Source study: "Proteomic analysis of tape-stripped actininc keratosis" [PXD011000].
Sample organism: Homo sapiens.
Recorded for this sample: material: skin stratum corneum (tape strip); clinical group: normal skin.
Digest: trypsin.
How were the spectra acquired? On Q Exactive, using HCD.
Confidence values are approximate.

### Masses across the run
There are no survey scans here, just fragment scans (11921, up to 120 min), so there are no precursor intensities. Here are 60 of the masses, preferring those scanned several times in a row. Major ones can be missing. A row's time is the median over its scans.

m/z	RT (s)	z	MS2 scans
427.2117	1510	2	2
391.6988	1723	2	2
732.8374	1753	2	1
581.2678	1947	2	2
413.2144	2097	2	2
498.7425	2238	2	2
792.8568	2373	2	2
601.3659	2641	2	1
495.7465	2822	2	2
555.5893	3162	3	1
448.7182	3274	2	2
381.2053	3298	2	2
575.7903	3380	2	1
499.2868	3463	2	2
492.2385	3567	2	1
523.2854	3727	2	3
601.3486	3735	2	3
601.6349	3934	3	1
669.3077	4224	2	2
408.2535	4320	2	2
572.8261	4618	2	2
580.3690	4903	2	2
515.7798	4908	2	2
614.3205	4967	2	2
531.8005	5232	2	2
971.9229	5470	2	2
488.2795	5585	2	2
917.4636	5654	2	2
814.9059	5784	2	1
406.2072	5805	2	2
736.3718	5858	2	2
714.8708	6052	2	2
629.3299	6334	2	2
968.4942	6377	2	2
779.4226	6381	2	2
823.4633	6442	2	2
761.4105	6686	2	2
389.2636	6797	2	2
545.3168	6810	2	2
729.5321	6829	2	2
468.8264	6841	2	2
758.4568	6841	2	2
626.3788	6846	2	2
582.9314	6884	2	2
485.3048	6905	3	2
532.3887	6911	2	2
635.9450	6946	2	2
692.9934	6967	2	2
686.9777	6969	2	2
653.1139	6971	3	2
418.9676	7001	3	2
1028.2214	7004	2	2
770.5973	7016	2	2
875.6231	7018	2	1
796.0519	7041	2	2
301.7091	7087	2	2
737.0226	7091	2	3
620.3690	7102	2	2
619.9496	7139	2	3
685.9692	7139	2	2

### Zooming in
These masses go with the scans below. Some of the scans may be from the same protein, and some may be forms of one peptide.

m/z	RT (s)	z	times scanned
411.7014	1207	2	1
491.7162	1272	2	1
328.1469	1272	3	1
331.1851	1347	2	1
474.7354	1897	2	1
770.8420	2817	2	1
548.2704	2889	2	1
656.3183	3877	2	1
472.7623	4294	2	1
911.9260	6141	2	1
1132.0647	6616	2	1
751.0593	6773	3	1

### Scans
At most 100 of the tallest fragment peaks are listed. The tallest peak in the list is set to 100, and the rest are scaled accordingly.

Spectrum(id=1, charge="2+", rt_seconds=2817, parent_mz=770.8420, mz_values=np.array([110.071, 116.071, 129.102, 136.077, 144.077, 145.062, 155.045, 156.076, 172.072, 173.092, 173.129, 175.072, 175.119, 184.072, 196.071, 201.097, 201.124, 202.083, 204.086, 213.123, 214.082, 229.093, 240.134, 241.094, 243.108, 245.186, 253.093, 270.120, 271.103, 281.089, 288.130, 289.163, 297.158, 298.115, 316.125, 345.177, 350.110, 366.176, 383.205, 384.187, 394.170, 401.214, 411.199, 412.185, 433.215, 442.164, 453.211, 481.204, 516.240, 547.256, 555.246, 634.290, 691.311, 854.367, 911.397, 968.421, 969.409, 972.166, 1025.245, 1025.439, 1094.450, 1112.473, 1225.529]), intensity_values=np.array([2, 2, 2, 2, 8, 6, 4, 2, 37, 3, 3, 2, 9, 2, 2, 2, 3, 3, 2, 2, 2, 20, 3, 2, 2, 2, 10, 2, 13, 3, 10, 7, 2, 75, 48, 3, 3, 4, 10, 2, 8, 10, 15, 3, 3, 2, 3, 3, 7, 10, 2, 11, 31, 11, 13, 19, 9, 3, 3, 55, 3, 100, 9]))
Matched peaks:
- 136.08: imm(Y)
- 144.08: a3
- 145.06: int. GS
- 172.07: b3
- 173.13: int. SI-CO
- 175.12: y1
- 184.07: int. GGS-H2O
- 201.10: a4
- 201.12: int. SI
- 202.08: int. GGS
- 229.09: b4
- 288.13: a5
- 289.16: y3
- 298.12: b5-H2O
- 316.13: b5
- 345.18: int. GSIS
- 411.20: b6-H2O
- 433.22: y5
- 516.24: b7
- 547.26: y7
- 555.25: b8-H2O
- 634.29: y8
- 691.31: y9
- 854.37: y10
- 911.40: y11
- 968.42: y12
- 1025.44: y13
- 1094.45: y14-H2O
- 1112.47: y14
Hits: {"GGGGSISGGGYGSGGGSGGR": "near certain"}
From: Keratin, type II cytoskeletal 2 epidermal (KRT2, P35908) (or a close relative)

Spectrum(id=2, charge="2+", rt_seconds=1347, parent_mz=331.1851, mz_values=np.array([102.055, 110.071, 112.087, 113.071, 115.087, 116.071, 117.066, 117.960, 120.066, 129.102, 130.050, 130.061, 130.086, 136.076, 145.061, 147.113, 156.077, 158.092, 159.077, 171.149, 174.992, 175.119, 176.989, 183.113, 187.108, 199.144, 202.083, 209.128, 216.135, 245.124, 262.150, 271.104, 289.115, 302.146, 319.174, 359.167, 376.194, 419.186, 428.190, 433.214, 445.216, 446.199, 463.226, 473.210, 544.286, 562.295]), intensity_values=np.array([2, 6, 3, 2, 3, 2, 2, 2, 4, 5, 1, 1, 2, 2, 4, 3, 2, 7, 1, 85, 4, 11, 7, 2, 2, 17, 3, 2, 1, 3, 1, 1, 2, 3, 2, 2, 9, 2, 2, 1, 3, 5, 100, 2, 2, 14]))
Matched peaks:
- 112.09: imm(R-NH3)
- 117.07: int. SG-CO
- 145.06: int. SG
- 158.09: y1-NH3
- 171.15: a2
- 175.12: y1
- 187.11: int. VS
- 199.14: b2
- 202.08: int. SGG
- 245.12: y2-NH3
- 262.15: y2
- 289.12: int. SGGS
- 302.15: y3-NH3
- 319.17: y3
- 359.17: y4-NH3
- 376.19: y4
- 445.22: y5-H2O
- 446.20: y5-NH3
- 463.23: y5
- 544.29: y6-H2O
- 562.30: y6
Hits: {"VVSGGSR": "near certain"}
From: Keratin, type II cytoskeletal 2 epidermal (KRT2, P35908) (or a close relative)

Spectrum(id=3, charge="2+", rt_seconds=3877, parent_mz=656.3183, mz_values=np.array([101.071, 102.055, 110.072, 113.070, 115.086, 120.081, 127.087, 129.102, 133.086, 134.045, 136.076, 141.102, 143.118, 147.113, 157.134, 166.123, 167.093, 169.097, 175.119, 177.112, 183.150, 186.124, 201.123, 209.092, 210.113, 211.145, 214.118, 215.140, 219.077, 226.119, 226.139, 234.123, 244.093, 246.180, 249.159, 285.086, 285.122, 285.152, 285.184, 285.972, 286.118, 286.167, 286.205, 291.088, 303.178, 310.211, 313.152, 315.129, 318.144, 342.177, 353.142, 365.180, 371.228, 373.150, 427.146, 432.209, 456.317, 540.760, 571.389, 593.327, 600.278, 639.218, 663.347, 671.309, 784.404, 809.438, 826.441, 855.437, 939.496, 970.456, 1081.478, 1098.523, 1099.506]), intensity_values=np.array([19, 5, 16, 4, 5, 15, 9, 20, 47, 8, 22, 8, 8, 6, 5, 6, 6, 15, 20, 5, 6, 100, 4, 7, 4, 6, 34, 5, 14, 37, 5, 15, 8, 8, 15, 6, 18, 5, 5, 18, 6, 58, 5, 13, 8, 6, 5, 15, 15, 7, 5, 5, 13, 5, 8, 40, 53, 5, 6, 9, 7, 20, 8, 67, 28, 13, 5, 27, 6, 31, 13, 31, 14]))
Matched peaks:
- 101.07: imm(Q)
- 102.06: imm(E)
- 175.12: y1
- 186.12: a2
- 214.12: b2
- 303.18: y2
- 315.13: int. QDA
- 342.18: b3
- 540.76: y10-H2O++
- 600.28: y5
- 671.31: y6
- 784.40: y7
- 855.44: y8
- 970.46: y9
- 1081.48: y10-NH3
- 1098.52: y10
Hits: {"NVQDAIAD[-18.0106]AEQR": "likely", "NVQDAIADAE[-18.0106]QR": "long shot"}
The peaks do not settle the modification site.
From: Keratin, type II cytoskeletal 2 epidermal (KRT2, P35908) (or a close relative)

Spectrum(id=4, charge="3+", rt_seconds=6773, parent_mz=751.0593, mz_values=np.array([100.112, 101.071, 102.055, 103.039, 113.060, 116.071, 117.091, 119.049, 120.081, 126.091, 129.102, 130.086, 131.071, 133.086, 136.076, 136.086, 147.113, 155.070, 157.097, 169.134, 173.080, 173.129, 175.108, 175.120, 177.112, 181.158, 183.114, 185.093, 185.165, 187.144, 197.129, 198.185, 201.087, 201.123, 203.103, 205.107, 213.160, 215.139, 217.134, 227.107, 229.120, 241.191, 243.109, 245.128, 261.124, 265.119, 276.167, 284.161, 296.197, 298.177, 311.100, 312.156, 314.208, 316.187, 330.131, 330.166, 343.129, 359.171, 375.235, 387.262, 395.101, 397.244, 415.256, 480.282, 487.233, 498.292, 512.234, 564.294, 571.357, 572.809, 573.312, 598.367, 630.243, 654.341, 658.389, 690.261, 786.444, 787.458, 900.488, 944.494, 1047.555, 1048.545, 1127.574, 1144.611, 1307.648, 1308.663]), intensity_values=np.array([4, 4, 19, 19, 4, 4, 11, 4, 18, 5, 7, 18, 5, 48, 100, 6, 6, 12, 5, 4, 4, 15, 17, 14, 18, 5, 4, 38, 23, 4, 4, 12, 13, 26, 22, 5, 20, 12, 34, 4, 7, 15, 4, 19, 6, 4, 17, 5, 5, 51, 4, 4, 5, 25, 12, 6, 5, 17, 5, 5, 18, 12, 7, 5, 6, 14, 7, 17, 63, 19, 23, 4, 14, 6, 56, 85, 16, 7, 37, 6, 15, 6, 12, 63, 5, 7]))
Matched peaks:
- 101.07: imm(Q)
- 102.06: imm(E)
- 120.08: imm(F)
- 136.08: imm(Y)
- 169.13: int. PV-CO
- 173.13: int. VT-CO
- 175.11: a2
- 175.12: y1
- 183.11: int. VT-H2O
- 185.09: b2-H2O
- 185.17: int. LV-CO
- 187.14: int. TL-CO
- 197.13: int. PV
- 201.09: int. EA
- 201.12: int. VT
- 203.10: b2
- 213.16: int. LV
- 215.14: int. TL
- 217.13: int. PF-CO
- 229.12: int. VE
- 243.11: int. NQ
- 245.13: int. PF
- 261.12: int. YP
- 276.17: y2
- 284.16: int. SPV
- 296.20: int. PVV
- 298.18: b3-H2O
- 312.16: int. TVE-H2O
- 314.21: int. TLV
- 316.19: b3
- 330.13: int. EAE
- 330.17: int. TVE
- 359.17: int. PFN
- 375.24: y3
- 387.26: a4
- 397.24: b4-H2O
- 415.26: b4
- 487.23: int. PFNQ
- 498.29: b5-H2O
- 564.29: y10-NH3++
- 571.36: y5
- 572.81: y10++
- 573.31: y10++ M+1
- 654.34: y11++
- 658.39: y6
- 786.44: y7
- 900.49: y8
- 944.49: b9
- 1047.56: y9
- 1144.61: y10
Hits: {"TTLVTVEAEYPFNQSPVVTR": "near certain"}
From: Secreted Ly-6/uPAR-related protein 1 (SLURP1, P55000)

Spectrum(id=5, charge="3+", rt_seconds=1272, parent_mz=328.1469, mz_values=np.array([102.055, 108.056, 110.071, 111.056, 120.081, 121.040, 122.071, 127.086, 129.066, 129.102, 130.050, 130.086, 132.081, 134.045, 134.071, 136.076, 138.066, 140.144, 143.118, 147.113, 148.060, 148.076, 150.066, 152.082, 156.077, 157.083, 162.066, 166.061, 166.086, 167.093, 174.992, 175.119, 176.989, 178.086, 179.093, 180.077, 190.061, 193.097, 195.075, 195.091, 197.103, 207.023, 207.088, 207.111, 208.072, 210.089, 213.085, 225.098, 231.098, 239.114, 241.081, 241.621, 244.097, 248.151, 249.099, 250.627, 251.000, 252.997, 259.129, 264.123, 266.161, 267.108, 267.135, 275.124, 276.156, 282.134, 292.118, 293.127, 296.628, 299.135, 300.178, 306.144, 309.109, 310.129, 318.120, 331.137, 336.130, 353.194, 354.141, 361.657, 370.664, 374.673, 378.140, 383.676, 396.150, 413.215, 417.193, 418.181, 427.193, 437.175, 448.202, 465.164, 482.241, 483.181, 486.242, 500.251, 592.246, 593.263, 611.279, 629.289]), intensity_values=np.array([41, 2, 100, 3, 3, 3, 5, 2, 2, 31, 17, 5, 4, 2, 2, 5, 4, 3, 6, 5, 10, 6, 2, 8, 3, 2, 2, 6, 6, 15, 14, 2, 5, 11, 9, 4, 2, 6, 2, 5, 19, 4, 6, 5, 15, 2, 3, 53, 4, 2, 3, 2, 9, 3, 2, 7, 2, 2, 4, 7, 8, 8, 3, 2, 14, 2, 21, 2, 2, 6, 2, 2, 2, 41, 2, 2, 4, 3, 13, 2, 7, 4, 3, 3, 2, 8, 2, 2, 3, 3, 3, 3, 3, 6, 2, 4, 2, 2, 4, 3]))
Matched peaks:
- 102.06: imm(E)
- 110.07: imm(H)
- 130.05: y1-H2O
- 148.06: y1
- 197.10: a2
- 207.09: b2-H2O
- 207.11: y3++
- 225.10: b2
- 239.11: int. HE-CO
- 241.62: y4-H2O++
- 249.10: int. HE-H2O
- 250.63: y4++
- 259.13: y2-NH3
- 266.16: int. HK
- 267.11: int. HE
- 276.16: y2
- 299.14: y7+++
- 306.14: y5-H2O++
- 336.13: b3-H2O
- 353.19: int. SHK
- 354.14: b3
- 370.66: y6-H2O++
- 378.14: int. HEE-H2O
- 396.15: int. HEE
- 413.22: y3
- 448.20: y7++
- 482.24: y4-H2O
- 483.18: b4
- 500.25: y4
- 611.28: y5-H2O
- 629.29: y5
Hits: {"SHEESHKE": "near certain"}
From: Protein S100-A8 (S100A8, P05109)

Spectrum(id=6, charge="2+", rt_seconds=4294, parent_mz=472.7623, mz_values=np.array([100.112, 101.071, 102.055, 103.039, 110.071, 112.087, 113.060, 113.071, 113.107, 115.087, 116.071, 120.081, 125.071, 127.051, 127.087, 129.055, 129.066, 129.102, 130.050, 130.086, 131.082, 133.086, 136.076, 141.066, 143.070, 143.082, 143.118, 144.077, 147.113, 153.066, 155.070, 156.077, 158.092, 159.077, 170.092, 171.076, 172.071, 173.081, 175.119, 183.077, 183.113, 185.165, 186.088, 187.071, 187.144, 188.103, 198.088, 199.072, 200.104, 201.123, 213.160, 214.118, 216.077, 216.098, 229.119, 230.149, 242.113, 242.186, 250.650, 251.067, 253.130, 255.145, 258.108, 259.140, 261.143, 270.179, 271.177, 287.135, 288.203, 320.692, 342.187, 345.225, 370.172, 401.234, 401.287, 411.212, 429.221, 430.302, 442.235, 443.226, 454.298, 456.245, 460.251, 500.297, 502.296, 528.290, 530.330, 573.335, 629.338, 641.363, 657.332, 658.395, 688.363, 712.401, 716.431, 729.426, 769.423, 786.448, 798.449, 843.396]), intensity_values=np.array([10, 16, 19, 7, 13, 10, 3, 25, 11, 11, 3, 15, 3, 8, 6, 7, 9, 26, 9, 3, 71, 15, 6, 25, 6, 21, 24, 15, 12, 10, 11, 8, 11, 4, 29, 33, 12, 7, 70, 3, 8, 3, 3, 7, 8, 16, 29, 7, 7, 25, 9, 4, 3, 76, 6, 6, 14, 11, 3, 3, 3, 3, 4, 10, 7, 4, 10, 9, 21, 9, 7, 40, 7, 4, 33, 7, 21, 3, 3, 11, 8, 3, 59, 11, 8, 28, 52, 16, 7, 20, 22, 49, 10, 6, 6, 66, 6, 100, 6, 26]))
Matched peaks:
- 101.07: imm(Q)
- 102.06: imm(E)
- 112.09: imm(R-NH3)
- 129.07: int. GA
- 131.08: a1
- 158.09: y1-NH3
- 159.08: b1
- 175.12: y1
- 188.10: a2
- 198.09: b2-H2O
- 200.10: int. AQ
- 216.10: b2
- 258.11: int. QE
- 259.14: a3
- 271.18: y2-NH3
- 287.14: b3
- 288.20: y2
- 320.69: y5-H2O++
- 401.29: y3
- 530.33: y4
- 641.36: y5-NH3
- 658.40: y5
- 712.40: y6-NH3
- 729.43: y6
- 769.42: y7-NH3
- 786.45: y7
Hits: {"[+57.0215]-TGAQELLR": "very likely"}
From: Gelsolin (GSN, P06396)

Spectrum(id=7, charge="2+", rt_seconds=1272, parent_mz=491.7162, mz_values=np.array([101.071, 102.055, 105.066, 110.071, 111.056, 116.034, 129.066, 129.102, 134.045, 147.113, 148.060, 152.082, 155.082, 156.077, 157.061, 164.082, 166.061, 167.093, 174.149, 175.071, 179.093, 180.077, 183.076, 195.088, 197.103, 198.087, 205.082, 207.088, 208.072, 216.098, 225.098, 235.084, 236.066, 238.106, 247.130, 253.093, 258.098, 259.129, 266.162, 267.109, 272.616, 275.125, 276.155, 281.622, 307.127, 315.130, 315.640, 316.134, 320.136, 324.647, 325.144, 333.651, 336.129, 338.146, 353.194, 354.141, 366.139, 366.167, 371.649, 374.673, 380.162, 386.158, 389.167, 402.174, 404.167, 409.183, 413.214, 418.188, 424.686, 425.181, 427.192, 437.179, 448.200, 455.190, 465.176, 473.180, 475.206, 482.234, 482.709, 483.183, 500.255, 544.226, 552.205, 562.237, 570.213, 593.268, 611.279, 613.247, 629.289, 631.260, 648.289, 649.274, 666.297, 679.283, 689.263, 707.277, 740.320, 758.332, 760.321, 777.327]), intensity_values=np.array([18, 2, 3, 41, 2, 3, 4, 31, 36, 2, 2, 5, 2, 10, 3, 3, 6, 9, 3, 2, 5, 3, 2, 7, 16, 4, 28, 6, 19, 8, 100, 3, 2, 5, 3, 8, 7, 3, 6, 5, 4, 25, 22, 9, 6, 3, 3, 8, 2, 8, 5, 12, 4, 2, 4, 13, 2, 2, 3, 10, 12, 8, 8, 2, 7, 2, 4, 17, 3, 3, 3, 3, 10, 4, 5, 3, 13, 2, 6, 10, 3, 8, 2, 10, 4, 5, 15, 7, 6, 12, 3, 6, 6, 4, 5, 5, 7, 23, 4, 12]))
The same neutral mass as scan 5, in a different charge state and at about the same time. Recurring here: scan 5's b2, b3, b4, y1, y2, y3, y5 and y7++.
Matched peaks:
- 102.06: imm(E)
- 110.07: imm(H)
- 148.06: y1
- 197.10: a2
- 207.09: b2-H2O
- 225.10: b2
- 259.13: y2-NH3
- 276.16: y2
- 336.13: b3-H2O
- 353.19: int. SHK
- 354.14: b3
- 409.18: b7-H2O++
- 413.21: y3
- 418.19: b7++
- 448.20: y7++
- 455.19: a4
- 465.18: b4-H2O
- 482.23: y4-H2O
- 482.71: precursor-H2O++
- 483.18: b4
- 552.21: b5-H2O
- 570.21: b5
- 611.28: y5-H2O
- 629.29: y5
- 679.28: a6
- 689.26: b6-H2O
- 707.28: b6
- 740.32: y6-H2O
- 758.33: y6
Hits: {"SHEESHKE": "near certain"}
From: Protein S100-A8 (S100A8, P05109)

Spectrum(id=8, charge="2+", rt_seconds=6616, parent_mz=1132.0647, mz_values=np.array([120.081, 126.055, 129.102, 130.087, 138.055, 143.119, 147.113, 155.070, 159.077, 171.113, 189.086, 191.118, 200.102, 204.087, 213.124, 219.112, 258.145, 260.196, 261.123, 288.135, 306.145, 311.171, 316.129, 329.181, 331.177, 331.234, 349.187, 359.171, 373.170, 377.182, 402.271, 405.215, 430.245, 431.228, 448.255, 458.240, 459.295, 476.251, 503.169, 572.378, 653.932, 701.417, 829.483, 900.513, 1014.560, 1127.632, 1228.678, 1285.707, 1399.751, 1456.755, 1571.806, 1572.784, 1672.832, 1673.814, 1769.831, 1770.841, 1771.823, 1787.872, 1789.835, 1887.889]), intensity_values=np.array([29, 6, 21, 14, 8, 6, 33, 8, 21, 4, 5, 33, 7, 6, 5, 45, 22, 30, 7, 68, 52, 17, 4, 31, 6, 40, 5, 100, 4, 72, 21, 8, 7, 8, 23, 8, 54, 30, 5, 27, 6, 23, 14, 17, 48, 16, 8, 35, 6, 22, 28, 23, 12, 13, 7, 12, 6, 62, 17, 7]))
Matched peaks:
- 120.08: imm(F)
- 129.10: y1-H2O
- 130.09: y1-NH3
- 143.12: int. AV-CO
- 147.11: y1
- 159.08: int. SA
- 171.11: int. AV
- 191.12: a2
- 200.10: int. AQ
- 219.11: b2
- 258.15: int. SAV
- 260.20: y2
- 288.14: b3-H2O
- 306.15: b3
- 311.17: int. TIN-H2O
- 329.18: int. TIN
- 331.23: y3
- 349.19: a4
- 359.17: b4-H2O
- 373.17: int. SAVD
- 377.18: b4
- 402.27: y4
- 405.22: int. FSAV
- 448.26: a5
- 458.24: b5-H2O
- 459.30: y5
- 476.25: b5
- 572.38: y6
- 701.42: y7
- 829.48: y8
- 900.51: y9
- 1014.56: y10
- 1127.63: y11
- 1228.68: y12
- 1285.71: y13
- 1399.75: y14
- 1456.76: y15
- 1571.81: y16
- 1672.83: y17
- 1770.84: y18-NH3
- 1787.87: y18
Hits: {"AFSAVDTDGNGTINAQELGAALK": "near certain"}
From: Calmodulin-like protein 5 (CALML5, Q9NZT1)

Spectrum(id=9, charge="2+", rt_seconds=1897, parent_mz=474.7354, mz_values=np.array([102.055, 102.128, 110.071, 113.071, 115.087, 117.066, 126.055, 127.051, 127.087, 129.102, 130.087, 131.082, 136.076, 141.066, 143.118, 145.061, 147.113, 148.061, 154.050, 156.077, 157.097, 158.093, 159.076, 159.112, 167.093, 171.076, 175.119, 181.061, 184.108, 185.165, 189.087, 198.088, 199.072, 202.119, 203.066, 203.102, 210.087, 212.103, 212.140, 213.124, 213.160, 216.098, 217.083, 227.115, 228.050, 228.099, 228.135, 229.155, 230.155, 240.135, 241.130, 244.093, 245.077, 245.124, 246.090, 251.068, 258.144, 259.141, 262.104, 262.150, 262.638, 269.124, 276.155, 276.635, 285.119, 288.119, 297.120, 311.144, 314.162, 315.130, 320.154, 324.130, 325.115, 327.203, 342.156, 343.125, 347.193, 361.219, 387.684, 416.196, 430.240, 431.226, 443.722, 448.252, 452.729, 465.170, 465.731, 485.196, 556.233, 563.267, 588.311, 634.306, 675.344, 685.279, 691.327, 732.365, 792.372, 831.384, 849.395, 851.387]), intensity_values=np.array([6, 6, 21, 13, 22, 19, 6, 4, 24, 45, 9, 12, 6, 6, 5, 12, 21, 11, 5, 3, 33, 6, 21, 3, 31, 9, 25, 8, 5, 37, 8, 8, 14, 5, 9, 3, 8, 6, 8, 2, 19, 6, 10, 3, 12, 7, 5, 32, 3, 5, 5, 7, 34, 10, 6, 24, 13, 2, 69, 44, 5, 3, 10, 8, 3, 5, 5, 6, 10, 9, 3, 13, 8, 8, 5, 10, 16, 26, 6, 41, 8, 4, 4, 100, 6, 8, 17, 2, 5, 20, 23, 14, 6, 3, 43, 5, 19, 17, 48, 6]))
Matched peaks:
- 102.06: imm(E)
- 129.10: a2
- 130.09: y1-NH3
- 147.11: y1
- 157.10: b2
- 198.09: int. GTG-H2O
- 216.10: int. GTG
- 240.14: b3-H2O
- 258.14: b3
- 276.16: y2
- 288.12: int. ASE
- 347.19: y3
- 387.68: y8-H2O++
- 416.20: y9-H2O++
- 465.73: precursor-H2O++
- 563.27: y5
- 634.31: y6
- 691.33: y7
- 792.37: y8
- 831.38: y9-H2O
- 849.40: y9
Hits: {"VGTGASEAEK": "near certain"}
From: Gelsolin (GSN, P06396)

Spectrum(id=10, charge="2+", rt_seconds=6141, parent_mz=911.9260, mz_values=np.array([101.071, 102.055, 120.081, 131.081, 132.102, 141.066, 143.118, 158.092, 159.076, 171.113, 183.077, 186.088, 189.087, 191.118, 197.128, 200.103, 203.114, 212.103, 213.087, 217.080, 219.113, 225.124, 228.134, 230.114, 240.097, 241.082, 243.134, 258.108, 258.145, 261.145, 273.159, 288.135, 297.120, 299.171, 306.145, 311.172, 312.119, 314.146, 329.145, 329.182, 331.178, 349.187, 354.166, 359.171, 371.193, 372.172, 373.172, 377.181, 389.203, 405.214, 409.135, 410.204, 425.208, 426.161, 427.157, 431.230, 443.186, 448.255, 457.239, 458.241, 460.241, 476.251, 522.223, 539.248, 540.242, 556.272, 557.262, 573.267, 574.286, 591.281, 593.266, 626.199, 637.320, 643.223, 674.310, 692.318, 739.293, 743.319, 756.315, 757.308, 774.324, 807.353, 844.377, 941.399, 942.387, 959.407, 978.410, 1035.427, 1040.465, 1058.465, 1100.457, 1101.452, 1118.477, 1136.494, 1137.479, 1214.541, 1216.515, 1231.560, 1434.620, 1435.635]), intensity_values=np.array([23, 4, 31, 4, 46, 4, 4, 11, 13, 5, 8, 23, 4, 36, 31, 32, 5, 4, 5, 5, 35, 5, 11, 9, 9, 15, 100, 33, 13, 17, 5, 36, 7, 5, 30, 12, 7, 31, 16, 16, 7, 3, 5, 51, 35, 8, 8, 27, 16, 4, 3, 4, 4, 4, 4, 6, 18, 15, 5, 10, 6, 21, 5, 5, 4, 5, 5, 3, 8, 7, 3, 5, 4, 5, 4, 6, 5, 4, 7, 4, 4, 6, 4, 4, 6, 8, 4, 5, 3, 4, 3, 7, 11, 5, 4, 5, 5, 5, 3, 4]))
Relative to scan 8, the neutral mass is about 440.28 Da lighter. The peaks in common include that scan's b2, b3, b4 and b5. Moved by the same mass: scan 8's y6 to 132.10 (y1 here), y7 to 261.15 (y2 here), y8 to 389.20 (y3 here), y9 to 460.24 (y4 here), y10 to 574.29 (y5 here).
Matched peaks:
- 101.07: imm(Q)
- 102.06: imm(E)
- 120.08: imm(F)
- 131.08: int. SA-CO
- 132.10: y1
- 141.07: int. SA-H2O
- 143.12: int. AV-CO
- 158.09: int. NA-CO
- 159.08: int. SA
- 171.11: int. AV
- 186.09: int. NA
- 189.09: int. DT-CO
- 191.12: a2
- 200.10: int. AQ
- 217.08: int. DT
- 219.11: b2
- 228.13: int. IN
- 230.11: int. QE-CO
- 240.10: int. QE-H2O
- 243.13: y2-H2O
- 258.11: int. QE
- 258.15: int. SAV
- 261.15: y2
- 288.14: b3-H2O
- 299.17: int. INA
- 306.15: b3
- 311.17: int. TIN-H2O
- 314.15: int. NAQ
- 329.15: int. AQE
- 329.18: int. TIN
- 349.19: a4
- 359.17: b4-H2O
- 371.19: y3-H2O
- 372.17: y3-NH3
- 373.17: int. SAVD
- 377.18: b4
- 389.20: y3
- 405.21: int. FSAV
- 443.19: int. NAQE
- 448.26: a5
- 458.24: b5-H2O
- 460.24: y4
- 476.25: b5
- 556.27: y5-H2O
- 557.26: y5-NH3
- 573.27: b6-H2O
- 574.29: y5
- 591.28: b6
- 674.31: b7-H2O
- 807.35: b8
- 978.41: b10
- 1118.48: b12-H2O
- 1136.49: b12
- 1231.56: b13-H2O
Hits: {"AFSAVDTDGNGTINAQEL": "near certain"}
From: Calmodulin-like protein 5 (CALML5, Q9NZT1)

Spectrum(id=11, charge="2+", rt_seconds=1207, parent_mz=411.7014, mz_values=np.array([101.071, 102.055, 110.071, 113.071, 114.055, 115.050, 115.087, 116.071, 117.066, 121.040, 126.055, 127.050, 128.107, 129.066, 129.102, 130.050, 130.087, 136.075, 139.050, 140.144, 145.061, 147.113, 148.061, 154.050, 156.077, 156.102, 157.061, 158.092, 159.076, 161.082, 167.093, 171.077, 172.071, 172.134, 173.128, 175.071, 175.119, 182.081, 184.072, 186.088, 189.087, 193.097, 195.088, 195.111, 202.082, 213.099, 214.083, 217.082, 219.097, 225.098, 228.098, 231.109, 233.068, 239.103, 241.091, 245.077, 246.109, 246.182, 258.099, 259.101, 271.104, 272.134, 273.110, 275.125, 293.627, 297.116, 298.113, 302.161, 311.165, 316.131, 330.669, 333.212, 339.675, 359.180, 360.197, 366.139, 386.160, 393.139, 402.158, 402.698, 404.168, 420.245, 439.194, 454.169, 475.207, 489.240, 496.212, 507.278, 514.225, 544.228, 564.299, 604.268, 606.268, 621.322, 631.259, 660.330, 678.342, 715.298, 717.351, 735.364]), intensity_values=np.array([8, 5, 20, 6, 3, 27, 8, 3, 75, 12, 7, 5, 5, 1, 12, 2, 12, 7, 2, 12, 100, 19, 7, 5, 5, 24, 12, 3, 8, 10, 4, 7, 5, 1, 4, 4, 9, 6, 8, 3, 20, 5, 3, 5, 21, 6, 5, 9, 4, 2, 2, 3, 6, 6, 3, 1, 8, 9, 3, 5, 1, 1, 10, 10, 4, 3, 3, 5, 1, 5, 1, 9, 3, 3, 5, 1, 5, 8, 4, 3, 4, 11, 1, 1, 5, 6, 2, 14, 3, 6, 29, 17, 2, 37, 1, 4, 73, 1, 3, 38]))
Matched peaks:
- 115.05: int. GG
- 117.07: a2
- 127.05: b2-H2O
- 129.10: y1-H2O
- 130.09: y1-NH3
- 145.06: b2
- 147.11: y1
- 157.06: int. SS-H2O
- 172.07: int. GGG
- 175.07: int. SS
- 184.07: b3-H2O
- 202.08: b3
- 231.11: a4
- 241.09: b4-H2O
- 246.18: y2
- 259.10: b4
- 298.11: b5-H2O
- 302.16: y7-H2O++
- 311.17: y7++
- 330.67: y8-H2O++
- 333.21: y3
- 339.68: y8++
- 359.18: y9-H2O++
- 402.70: precursor-H2O++
- 420.25: y4
- 507.28: y5
- 564.30: y6
- 621.32: y7
- 660.33: y8-H2O
- 678.34: y8
- 717.35: y9-H2O
- 735.36: y9
Hits: {"SGGGGSSSVK": "near certain"}
From: Keratin, type II cytoskeletal 2 epidermal (KRT2, P35908) (or a close relative)

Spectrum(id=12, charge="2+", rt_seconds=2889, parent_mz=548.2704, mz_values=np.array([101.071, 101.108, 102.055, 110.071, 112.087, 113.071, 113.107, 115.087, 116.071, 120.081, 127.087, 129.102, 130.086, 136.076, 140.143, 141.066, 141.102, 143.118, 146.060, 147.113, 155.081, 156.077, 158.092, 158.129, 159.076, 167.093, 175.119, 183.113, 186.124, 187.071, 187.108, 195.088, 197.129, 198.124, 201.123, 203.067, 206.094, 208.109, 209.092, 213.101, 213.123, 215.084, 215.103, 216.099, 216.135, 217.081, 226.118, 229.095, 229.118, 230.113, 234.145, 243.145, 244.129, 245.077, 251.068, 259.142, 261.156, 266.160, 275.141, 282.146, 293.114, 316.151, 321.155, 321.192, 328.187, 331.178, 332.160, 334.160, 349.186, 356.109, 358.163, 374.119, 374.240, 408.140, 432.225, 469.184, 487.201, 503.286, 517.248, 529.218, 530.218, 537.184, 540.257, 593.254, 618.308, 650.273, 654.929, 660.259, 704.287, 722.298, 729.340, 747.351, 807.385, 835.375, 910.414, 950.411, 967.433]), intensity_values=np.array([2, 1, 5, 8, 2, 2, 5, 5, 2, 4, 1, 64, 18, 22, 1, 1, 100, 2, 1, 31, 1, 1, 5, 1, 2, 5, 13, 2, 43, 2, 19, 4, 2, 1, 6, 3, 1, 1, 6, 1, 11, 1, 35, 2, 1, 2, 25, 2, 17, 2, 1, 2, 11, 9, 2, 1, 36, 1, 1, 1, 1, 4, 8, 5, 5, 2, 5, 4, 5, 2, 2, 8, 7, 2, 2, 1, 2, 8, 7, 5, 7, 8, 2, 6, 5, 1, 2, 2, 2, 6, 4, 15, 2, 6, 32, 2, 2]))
Matched peaks:
- 101.11: imm(K)
- 102.06: imm(E)
- 129.10: y1-H2O
- 130.09: y1-NH3
- 136.08: imm(Y)
- 147.11: y1
- 158.13: a1
- 186.12: b1
- 243.15: y2-H2O
- 244.13: y2-NH3
- 261.16: y2
- 321.19: a2
- 331.18: b2-H2O
- 332.16: b2-NH3
- 349.19: b2
- 356.11: int. EDE-H2O
- 358.16: int. DEI
- 374.12: int. EDE
- 374.24: y3
- 408.14: int. YED
- 487.20: int. EDEI
- 503.29: y4
- 537.18: int. YEDE
- 593.25: b4
- 618.31: y5
- 704.29: b5-H2O
- 722.30: b5
- 729.34: y6-H2O
- 747.35: y6
- 807.39: a6
- 835.38: b6
- 910.41: y7
Hits: {"[+57.0215]-KYEDEINK": "very likely"}
From: Keratin, type II cytoskeletal 2 epidermal (KRT2, P35908) (or a close relative)

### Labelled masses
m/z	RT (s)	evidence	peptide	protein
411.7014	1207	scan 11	SGGGGSSSVK	KRT2 (or a close relative)
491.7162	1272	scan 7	SHEESHKE	S100A8
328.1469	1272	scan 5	SHEESHKE	S100A8
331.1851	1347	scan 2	VVSGGSR	KRT2 (or a close relative)
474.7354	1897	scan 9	VGTGASEAEK	GSN
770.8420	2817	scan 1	GGGGSISGGGYGSGGGSGGR	KRT2 (or a close relative)
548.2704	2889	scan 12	[+57.0215]-KYEDEINK	KRT2 (or a close relative)
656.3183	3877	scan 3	NVQDAIAD[-18.0106]AEQR (site uncertain)	KRT2 (or a close relative)
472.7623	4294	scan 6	[+57.0215]-TGAQELLR	GSN
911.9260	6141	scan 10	AFSAVDTDGNGTINAQEL	CALML5
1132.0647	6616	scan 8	AFSAVDTDGNGTINAQELGAALK	CALML5
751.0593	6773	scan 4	TTLVTVEAEYPFNQSPVVTR	SLURP1

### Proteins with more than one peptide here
- Scans 1, 2, 3, 11 and 12: 5 peptides of Keratin, type II cytoskeletal 2 epidermal (KRT2, P35908). These scans cover residues 28-34, 267-274, 419-430, 553-572 and 614-623 of its 639 residues. 1 of the peptides could also come from a close relative.
- Scans 6 and 9: 2 peptides of Gelsolin (GSN, P06396). These scans cover residues 606-623 of its 782 residues.
- Scans 8 and 10: 2 peptides of Calmodulin-like protein 5 (CALML5, Q9NZT1). These scans cover residues 16-38 of its 146 residues.